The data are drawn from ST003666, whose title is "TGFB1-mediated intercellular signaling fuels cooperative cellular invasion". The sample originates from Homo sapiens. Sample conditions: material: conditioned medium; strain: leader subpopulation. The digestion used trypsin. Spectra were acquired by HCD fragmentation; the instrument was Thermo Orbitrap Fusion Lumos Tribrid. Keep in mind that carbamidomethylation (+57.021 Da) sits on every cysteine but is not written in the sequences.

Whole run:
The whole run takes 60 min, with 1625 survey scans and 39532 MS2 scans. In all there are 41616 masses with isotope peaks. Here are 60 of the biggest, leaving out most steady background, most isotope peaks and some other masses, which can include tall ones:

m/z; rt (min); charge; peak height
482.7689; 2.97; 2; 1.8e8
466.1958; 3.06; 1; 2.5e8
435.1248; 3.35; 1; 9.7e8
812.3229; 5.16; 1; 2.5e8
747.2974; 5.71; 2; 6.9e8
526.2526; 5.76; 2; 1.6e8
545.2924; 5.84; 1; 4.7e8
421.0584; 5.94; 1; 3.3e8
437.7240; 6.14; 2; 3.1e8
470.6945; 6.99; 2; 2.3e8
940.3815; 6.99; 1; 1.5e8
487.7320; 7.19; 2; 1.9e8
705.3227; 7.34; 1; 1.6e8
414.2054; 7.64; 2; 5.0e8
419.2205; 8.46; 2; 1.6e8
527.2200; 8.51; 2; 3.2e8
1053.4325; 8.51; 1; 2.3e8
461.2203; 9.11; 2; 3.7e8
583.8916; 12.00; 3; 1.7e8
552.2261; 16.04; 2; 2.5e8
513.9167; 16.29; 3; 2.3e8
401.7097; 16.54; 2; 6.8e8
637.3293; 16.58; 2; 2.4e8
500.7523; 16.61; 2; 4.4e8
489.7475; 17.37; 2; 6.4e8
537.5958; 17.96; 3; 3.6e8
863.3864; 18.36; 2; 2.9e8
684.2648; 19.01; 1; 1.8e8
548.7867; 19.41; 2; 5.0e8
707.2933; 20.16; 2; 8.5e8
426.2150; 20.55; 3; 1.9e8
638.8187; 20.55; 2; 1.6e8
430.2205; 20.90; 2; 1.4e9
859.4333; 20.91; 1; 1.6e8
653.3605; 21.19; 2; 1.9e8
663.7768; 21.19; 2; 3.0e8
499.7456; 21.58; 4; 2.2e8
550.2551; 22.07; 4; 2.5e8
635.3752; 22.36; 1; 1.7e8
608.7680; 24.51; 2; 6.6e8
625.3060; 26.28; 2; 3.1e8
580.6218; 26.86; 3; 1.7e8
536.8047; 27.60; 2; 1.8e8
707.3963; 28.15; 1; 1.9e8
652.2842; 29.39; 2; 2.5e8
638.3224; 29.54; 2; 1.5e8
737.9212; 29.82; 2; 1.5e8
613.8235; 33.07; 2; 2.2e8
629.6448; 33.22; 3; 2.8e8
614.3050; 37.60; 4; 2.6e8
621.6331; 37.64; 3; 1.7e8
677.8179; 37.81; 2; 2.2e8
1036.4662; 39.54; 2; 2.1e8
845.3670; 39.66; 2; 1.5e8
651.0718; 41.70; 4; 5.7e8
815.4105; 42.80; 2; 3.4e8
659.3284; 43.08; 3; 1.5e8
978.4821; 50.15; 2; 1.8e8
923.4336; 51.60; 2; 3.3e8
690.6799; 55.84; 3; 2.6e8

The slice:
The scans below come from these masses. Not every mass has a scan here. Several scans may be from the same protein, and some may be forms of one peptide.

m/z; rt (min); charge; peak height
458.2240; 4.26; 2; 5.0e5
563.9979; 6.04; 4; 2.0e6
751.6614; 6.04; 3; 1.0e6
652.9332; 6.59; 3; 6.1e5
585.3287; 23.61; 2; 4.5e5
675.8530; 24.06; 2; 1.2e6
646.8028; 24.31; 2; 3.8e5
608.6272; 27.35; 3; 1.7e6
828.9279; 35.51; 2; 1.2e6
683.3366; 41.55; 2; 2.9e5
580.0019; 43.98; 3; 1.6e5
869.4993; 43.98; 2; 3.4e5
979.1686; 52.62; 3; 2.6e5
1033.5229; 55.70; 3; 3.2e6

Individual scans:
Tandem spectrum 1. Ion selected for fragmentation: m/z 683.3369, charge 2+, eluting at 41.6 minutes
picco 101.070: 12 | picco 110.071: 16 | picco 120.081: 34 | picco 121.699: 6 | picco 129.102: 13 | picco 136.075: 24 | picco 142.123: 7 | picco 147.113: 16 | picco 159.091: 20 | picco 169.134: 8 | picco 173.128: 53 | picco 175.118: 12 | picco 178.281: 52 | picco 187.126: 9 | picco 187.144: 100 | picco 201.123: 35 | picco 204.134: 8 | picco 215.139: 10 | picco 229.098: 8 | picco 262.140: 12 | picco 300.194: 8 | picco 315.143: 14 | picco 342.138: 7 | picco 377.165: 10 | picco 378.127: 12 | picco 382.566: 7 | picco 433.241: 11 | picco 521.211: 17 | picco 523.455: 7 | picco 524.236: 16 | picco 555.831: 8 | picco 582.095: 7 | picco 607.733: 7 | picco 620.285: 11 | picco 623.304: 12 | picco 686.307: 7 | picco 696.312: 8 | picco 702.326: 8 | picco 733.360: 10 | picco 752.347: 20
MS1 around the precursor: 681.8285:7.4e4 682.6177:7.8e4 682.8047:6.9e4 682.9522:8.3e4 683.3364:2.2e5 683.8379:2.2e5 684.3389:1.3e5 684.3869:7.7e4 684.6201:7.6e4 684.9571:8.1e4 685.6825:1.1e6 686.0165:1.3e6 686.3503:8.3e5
What each peak is: 147.113 y1, 262.140 y2, 377.165 y3, 524.236 y4, 623.304 y5, 752.347 y6, 201.123 b2, 300.194 b3, 129.102 y1-H2O, 173.128 a2, 378.127 int. FDD, 101.070 Imm-Q, 120.081 Imm-F, 159.091 Imm-W
Candidate: SIVWQEVFDDK
Confidence: almost certain
From: Beta-hexosaminidase subunit beta (HEXB, P07686)

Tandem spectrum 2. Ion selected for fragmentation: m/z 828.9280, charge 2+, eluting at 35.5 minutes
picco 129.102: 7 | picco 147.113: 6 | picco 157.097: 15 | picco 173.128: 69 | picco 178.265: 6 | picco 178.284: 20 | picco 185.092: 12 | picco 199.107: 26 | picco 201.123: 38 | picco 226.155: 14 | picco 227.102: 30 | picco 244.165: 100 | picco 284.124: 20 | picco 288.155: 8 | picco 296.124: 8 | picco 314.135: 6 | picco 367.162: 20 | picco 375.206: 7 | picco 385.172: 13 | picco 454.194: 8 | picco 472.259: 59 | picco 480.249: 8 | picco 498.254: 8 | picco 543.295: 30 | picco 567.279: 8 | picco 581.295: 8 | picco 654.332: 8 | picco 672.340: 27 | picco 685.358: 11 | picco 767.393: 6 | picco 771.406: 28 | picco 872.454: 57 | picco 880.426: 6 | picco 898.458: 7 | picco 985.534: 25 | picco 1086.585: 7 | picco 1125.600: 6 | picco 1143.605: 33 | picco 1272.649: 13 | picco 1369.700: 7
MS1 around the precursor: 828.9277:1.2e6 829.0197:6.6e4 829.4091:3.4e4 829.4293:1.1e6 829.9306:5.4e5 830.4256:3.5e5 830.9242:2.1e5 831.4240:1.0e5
What each peak is: 147.113 y1, 244.165 y2, 375.206 y3, 472.259 y4, 543.295 y5, 672.340 y6, 771.406 y7, 872.454 y8, 1086.585 y10, 1143.605 y11, 1272.649 y12, 1369.700 y13, 685.358 y13++, 201.123 b2, 288.155 b3, 129.102 y1-H2O, 226.155 y2-H2O, 654.332 y6-H2O, 1125.600 y11-H2O, 767.393 b8-H2O, 173.128 a2, 157.097 int. SP-CO, 185.092 int. SP, 199.107 int. PE-CO, 227.102 int. PE, 284.124 int. PEG, 296.124 int. SPE-H2O, 314.135 int. SPE, 385.172 int. PEGT, 498.254 int. PEGTL
Candidate: SLSPEGTLTVEAPMPK
Confidence: almost certain
From: Heat shock protein beta-1 (HSPB1, P04792)

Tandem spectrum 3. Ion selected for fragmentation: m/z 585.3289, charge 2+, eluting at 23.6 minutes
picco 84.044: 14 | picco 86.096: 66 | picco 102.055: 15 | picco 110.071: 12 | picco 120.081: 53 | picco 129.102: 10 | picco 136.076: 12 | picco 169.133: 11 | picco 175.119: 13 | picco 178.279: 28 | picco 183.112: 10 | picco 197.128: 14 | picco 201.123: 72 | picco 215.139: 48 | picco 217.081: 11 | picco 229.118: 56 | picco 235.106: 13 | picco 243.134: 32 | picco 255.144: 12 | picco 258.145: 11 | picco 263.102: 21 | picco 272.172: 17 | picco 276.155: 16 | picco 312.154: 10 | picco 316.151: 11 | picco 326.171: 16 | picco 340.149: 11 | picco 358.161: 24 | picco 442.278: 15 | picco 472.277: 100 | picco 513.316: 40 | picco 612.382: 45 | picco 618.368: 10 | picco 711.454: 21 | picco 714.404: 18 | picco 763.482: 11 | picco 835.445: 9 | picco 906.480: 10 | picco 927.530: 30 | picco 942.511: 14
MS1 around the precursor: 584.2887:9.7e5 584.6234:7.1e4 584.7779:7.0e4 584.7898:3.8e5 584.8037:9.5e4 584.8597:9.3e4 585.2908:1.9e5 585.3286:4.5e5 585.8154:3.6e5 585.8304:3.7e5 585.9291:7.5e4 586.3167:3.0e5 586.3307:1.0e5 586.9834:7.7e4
What each peak is: 175.119 y1, 272.172 y2, 442.278 y4, 513.316 y5, 612.382 y6, 711.454 y7, 927.530 y9, 243.134 b2, 255.144 y2-NH3, 312.154 b3-H2O, 215.139 a2, 316.151 int. SEV, 84.044 Imm-E-H2O, 86.096 Imm-L/I, 102.055 Imm-E
Candidate: IESEVVAGIPR
Confidence: almost certain
From: Cathepsin B (CTSB, P07858)

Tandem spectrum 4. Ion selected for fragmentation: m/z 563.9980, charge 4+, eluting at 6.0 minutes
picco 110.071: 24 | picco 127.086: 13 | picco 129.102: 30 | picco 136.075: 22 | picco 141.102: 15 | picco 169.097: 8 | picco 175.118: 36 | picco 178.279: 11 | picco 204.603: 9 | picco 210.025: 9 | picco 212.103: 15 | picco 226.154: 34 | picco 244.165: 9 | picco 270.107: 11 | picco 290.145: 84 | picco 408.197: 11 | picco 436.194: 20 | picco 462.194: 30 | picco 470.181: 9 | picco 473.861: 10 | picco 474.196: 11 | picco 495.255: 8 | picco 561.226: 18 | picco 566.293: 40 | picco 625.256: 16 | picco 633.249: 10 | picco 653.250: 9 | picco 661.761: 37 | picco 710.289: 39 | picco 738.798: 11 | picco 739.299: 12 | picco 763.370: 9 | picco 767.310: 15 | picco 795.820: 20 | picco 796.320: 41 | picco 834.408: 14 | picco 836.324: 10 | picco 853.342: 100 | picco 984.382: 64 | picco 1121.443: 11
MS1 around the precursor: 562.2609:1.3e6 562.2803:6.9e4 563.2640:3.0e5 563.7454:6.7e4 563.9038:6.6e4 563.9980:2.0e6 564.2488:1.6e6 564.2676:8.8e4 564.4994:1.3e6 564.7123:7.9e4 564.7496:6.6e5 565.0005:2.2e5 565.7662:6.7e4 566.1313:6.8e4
What each peak is: 175.118 y1, 290.145 y2, 462.194 y4, 625.256 y5, 739.299 y6, 796.320 y7, 853.342 y8, 984.382 y9, 1121.443 y10, 561.226 y10++, 633.249 y12++, 661.761 y13++, 710.289 y14++, 473.861 y14+++, 738.798 y15++, 767.310 y16++, 795.820 y17++, 169.097 b2, 566.293 b6, 834.408 b10, 653.250 y13-NH3++, 141.102 a2, 212.103 int. GPG, 226.154 int. PK, 270.107 int. PDG, 436.194 int. PGGSH, 495.255 int. PKPDG, 110.071 Imm-H, 136.075 Imm-Y, 474.196 y14+++ isotope
Candidate: APKPDGPGGGPGGSHMGGNYGDDR
Confidence: almost certain
From: RNA-binding protein FUS (FUS, P35637)

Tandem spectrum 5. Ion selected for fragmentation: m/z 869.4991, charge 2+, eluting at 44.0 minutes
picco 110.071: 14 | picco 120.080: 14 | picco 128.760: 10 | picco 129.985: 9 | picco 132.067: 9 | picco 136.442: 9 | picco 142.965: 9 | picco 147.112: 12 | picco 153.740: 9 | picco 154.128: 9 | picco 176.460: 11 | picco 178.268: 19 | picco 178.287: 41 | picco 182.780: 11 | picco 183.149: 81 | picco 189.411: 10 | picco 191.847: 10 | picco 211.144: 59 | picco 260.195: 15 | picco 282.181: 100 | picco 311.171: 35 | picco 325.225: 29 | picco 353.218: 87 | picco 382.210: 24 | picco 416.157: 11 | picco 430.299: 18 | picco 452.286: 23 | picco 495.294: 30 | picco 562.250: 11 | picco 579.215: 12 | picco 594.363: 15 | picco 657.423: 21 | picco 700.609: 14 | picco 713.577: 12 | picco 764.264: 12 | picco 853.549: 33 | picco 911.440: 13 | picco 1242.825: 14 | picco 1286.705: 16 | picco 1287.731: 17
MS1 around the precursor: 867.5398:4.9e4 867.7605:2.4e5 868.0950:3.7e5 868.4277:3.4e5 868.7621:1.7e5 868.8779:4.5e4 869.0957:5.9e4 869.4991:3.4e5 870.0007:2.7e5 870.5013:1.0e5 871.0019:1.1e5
What each peak is: 147.112 y1, 260.195 y2, 430.299 y4, 657.423 y6, 853.549 y8, 1286.705 y12, 211.144 b2, 282.181 b3, 353.218 b4, 452.286 b5, 183.149 a2, 325.225 a4, 311.171 int. PVN, 382.210 int. APVN, 495.294 int. PVNIA, 594.363 int. PVNIAV
Candidate: PLAAVTCTAPVNIAVIK
Confidence: almost certain
From: Diphosphomevalonate decarboxylase (MVD, P53602)

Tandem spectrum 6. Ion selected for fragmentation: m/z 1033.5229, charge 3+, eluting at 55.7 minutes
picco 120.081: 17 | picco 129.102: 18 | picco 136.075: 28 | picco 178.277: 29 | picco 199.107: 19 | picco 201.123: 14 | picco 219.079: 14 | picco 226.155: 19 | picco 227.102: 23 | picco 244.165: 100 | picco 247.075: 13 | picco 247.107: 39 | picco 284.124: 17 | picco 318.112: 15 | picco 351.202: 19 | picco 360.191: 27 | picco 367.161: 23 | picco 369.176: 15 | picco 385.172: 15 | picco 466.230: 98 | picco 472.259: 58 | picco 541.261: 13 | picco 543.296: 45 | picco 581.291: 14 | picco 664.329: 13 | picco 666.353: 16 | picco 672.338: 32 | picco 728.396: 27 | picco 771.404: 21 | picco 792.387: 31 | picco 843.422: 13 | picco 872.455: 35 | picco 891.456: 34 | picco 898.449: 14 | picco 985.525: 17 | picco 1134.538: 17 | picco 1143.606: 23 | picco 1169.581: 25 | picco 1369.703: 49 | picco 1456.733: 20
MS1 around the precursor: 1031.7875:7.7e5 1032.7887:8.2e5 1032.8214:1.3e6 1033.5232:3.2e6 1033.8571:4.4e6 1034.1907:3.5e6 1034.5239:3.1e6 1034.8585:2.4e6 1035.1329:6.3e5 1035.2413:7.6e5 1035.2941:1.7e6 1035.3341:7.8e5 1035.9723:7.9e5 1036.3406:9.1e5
Against scan 2, this peptide measures about 1441.71 Da heavier. Shared peaks include scan 2's y2, y4, y5, y6, y7, y8, y11 and y13.
What each peak is: 244.165 y2, 472.259 y4, 543.296 y5, 672.338 y6, 771.404 y7, 872.455 y8, 1143.606 y11, 1369.703 y13, 1456.733 y14, 728.396 b7, 843.422 b8, 1169.581 b11, 129.102 y1-H2O, 226.155 y2-H2O, 247.107 b2-H2O, 360.191 b3-H2O, 199.107 int. PT, 201.123 int. SL, 227.102 int. PE, 284.124 int. PEG, 351.202 int. PPGV, 369.176 int. PGVD, 385.172 int. PEGT, 466.230 int. PPGVD, 136.075 Imm-Y
Candidate: YTLPPGVDPTQVSSSLSPEGTLTVEAPMPK
Confidence: highly likely
From: Heat shock protein beta-1 (HSPB1, P04792)

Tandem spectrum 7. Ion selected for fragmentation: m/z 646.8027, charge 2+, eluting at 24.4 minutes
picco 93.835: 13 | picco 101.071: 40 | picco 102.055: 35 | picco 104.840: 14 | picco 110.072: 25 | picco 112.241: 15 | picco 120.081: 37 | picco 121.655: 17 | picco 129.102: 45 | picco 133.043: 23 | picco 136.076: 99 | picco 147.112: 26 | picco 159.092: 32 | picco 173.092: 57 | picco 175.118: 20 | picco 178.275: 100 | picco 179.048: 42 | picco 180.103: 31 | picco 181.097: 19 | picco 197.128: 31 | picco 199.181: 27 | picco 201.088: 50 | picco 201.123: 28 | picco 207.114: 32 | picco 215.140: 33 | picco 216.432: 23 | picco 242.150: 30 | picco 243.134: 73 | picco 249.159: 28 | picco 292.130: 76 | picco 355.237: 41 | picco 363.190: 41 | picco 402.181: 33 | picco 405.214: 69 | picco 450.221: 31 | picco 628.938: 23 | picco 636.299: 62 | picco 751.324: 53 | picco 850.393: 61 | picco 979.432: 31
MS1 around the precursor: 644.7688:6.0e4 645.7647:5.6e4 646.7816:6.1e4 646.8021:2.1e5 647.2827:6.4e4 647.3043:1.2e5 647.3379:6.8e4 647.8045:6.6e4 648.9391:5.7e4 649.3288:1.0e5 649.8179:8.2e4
What each peak is: 147.112 y1, 363.190 y3, 450.221 y4, 636.299 y5, 751.324 y6, 850.393 y7, 979.432 y8, 201.088 b2, 129.102 y1-H2O, 102.055 a1, 173.092 a2, 159.092 Imm-W
Candidate: EALEVDWSSEK
Confidence: almost certain
From: SUMO-activating enzyme subunit 1 (SAE1, Q9UBE0)

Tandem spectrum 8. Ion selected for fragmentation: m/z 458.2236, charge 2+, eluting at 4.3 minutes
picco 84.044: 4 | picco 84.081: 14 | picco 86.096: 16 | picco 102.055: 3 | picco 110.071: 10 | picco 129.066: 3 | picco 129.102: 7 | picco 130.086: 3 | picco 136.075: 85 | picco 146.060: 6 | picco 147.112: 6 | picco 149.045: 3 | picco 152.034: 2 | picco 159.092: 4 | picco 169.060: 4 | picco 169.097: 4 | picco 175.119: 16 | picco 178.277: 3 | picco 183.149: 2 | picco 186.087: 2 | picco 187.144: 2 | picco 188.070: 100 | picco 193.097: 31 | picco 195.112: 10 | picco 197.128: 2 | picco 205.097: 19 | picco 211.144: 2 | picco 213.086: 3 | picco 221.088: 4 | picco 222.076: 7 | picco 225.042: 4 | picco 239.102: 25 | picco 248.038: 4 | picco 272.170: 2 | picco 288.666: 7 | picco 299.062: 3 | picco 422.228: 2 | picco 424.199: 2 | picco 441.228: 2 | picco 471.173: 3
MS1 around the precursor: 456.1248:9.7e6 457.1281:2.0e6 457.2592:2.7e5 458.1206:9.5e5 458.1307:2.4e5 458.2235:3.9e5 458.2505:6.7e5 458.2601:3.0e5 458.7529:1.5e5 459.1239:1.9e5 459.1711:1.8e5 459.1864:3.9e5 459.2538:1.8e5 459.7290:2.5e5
What each peak is: no assignments
Candidate: no confident match

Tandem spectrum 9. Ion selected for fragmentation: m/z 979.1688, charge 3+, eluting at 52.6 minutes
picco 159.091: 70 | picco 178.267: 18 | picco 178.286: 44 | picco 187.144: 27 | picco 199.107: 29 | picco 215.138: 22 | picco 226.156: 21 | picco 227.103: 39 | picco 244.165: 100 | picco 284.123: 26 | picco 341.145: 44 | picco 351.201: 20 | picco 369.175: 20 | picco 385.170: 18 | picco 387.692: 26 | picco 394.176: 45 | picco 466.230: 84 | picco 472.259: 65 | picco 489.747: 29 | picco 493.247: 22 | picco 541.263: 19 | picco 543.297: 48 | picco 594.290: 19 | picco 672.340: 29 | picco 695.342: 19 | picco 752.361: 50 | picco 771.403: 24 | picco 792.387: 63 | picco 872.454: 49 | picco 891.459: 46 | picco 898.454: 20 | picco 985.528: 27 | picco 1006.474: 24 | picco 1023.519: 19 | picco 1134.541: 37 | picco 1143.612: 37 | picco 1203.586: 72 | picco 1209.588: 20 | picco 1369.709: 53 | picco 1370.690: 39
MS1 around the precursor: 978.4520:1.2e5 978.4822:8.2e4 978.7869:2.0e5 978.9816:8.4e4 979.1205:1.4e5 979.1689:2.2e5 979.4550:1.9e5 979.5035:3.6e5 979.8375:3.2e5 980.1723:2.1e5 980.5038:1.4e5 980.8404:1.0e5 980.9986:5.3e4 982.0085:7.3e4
Against scan 6, this peptide measures about 163.06 Da lighter. Recurring here: scan 6's y2, y4, y5, y6, y7, y8, y11 and y13.
What each peak is: 244.165 y2, 472.259 y4, 543.297 y5, 672.340 y6, 771.403 y7, 872.454 y8, 985.528 y9, 1143.612 y11, 1369.709 y13, 215.138 b2, 226.156 y2-H2O, 187.144 a2, 284.123 int. PEG, 351.201 int. PPGV, 369.175 int. PGVD, 385.170 int. PEGT, 466.230 int. PPGVD
Candidate: TLPPGVDPTQVSSSLSPEGTLTVEAPMPK
Confidence: highly likely
From: Heat shock protein beta-1 (HSPB1, P04792)

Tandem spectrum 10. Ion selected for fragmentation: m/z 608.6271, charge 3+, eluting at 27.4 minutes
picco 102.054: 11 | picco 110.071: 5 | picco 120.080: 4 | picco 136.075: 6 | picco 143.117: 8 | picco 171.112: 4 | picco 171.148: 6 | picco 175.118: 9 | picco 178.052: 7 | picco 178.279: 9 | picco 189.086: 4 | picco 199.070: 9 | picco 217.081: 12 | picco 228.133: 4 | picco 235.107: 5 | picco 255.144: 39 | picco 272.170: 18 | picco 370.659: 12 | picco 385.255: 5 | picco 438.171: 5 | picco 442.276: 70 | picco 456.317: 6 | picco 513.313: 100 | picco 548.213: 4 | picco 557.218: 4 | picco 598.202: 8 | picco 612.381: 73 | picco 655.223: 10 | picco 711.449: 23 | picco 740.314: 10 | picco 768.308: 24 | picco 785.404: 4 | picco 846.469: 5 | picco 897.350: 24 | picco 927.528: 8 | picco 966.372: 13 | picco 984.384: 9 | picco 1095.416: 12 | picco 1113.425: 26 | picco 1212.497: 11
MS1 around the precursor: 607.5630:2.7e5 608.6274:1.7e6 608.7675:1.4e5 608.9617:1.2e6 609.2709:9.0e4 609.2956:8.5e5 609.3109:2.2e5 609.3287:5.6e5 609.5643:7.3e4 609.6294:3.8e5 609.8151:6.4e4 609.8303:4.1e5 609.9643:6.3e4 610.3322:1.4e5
Against scan 3, this peptide measures about 654.22 Da heavier. Shared peaks include that scan's y1, y2, y4, y5, y6, y7 and y9. Shifted by that mass: scan 3's b2 to 897.350 (b8 here).
What each peak is: 175.118 y1, 272.170 y2, 385.255 y3, 442.276 y4, 513.313 y5, 612.381 y6, 711.449 y7, 927.528 y9, 438.171 b4, 598.202 b5, 655.223 b6, 768.308 b7, 897.350 b8, 984.384 b9, 1113.425 b10, 557.218 b10++, 1212.497 b11, 255.144 y2-NH3, 966.372 b9-H2O, 1095.416 b10-H2O, 548.213 b10-H2O++, 740.314 a7, 143.117 int. GI-CO, 171.112 int. GI, 189.086 int. ES-CO, 199.070 int. ES-H2O, 217.081 int. ES, 228.133 int. VAG, 102.054 Imm-E, 110.071 Imm-H
Candidate: GQDHCGIESEVVAGIPR
Confidence: almost certain
From: Cathepsin B (CTSB, P07858)

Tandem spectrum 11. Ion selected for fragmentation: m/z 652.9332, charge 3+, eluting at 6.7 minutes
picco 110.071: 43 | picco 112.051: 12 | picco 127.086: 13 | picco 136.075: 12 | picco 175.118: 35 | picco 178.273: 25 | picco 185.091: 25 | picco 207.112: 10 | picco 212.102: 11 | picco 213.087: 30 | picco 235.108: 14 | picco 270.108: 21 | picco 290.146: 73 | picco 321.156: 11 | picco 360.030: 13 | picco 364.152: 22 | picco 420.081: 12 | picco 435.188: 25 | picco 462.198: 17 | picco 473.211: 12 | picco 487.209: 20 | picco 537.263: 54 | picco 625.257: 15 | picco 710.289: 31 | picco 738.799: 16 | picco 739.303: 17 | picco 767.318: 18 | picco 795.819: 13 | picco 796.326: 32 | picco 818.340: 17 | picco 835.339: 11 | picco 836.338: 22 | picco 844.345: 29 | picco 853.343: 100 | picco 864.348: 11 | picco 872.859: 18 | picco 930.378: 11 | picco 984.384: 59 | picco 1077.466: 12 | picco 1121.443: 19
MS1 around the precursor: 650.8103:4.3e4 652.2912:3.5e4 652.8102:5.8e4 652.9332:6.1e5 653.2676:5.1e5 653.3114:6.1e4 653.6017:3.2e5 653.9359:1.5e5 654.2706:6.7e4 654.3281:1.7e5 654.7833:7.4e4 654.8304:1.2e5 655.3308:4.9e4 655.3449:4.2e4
Relative to scan 4, the neutral mass is about 296.19 Da lighter. Shared peaks include scan 4's y7, y8, y9, y10, y14++, y15++, y16++ and y17++. Moved by the same mass: scan 4's b6 to 270.108 (b3 here).
What each peak is: 175.118 y1, 290.146 y2, 462.198 y4, 625.257 y5, 739.303 y6, 796.326 y7, 853.343 y8, 984.384 y9, 1121.443 y10, 710.289 y14++, 738.799 y15++, 767.318 y16++, 795.819 y17++, 844.345 y18++, 872.859 y19++, 930.378 y20++, 213.087 b2, 270.108 b3, 487.209 b12++, 835.339 y8-H2O, 864.348 y19-NH3++, 818.340 b11-H2O, 185.091 a2, 212.102 int. GPG, 110.071 Imm-H, 136.075 Imm-Y
Candidate: PDGPGGGPGGSHMGGNYGDDR
Confidence: almost certain
From: RNA-binding protein FUS (FUS, P35637)

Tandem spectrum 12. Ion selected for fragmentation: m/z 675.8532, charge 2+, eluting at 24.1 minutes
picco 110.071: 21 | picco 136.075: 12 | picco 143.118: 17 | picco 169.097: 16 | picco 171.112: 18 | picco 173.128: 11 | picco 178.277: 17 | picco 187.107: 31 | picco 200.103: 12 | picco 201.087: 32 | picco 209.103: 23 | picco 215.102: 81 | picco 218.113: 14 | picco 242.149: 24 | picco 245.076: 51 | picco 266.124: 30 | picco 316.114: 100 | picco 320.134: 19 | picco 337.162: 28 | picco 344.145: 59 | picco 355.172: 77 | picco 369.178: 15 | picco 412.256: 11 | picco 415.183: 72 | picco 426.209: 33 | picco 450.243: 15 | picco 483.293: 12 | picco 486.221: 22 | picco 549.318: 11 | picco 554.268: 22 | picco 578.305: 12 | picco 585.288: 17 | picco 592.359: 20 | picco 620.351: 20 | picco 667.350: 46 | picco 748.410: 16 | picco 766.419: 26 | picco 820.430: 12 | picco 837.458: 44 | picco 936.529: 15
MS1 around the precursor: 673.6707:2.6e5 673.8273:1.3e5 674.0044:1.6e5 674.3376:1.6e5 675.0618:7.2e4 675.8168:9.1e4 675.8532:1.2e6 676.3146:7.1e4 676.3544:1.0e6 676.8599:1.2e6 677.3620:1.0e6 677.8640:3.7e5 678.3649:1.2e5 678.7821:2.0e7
What each peak is: 218.113 y2, 355.172 y3, 426.209 y4, 554.268 y5, 667.350 y6, 766.419 y7, 837.458 y8, 936.529 y9, 215.102 b2, 344.145 b3, 415.183 b4, 585.288 b6, 200.103 y2-H2O, 201.087 y2-NH3, 337.162 y3-H2O, 820.430 y8-NH3, 187.107 a2, 143.118 int. AV-CO, 171.112 int. AV, 209.103 int. AH, 242.149 int. LQ, 245.076 int. DE, 266.124 int. HQ, 316.114 int. DEA, 412.256 int. AVLQ, 450.243 int. LQAH, 110.071 Imm-H
Candidate: VDEAVAVLQAHQA
Confidence: almost certain
From: Polyadenylate-binding protein 1 (PABPC1, P11940) (or a close relative)

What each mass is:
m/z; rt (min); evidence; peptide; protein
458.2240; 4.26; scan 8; unlabelled; -
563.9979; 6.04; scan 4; APKPDGPGGGPGGSHMGGNYGDDR; FUS
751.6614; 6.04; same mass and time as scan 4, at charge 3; APKPDGPGGGPGGSHMGGNYGDDR; FUS
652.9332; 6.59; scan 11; PDGPGGGPGGSHMGGNYGDDR; FUS
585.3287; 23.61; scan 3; IESEVVAGIPR; CTSB
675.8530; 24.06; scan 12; VDEAVAVLQAHQA; PABPC1 (or a close relative)
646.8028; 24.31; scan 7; EALEVDWSSEK; SAE1
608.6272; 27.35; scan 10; GQDHCGIESEVVAGIPR; CTSB
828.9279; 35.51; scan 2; SLSPEGTLTVEAPMPK; HSPB1
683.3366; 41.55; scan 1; SIVWQEVFDDK; HEXB
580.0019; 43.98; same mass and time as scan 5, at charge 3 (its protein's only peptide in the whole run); PLAAVTCTAPVNIAVIK; MVD (rests on one peptide)
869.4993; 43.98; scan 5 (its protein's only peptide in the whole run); PLAAVTCTAPVNIAVIK; MVD (rests on one peptide)
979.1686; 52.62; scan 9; TLPPGVDPTQVSSSLSPEGTLTVEAPMPK; HSPB1
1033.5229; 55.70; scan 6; YTLPPGVDPTQVSSSLSPEGTLTVEAPMPK; HSPB1

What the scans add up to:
- Scans 2, 6 and 9: 3 peptides of Heat shock protein beta-1 (HSPB1, P04792). These scans cover residues 142-171 of its 205 residues.
- Scans 3 and 10: 2 peptides of Cathepsin B (CTSB, P07858). These scans cover residues 315-331 of its 339 residues.
- Scans 4 and 11: 2 peptides of RNA-binding protein FUS (FUS, P35637). These scans cover residues 449-472 of its 526 residues.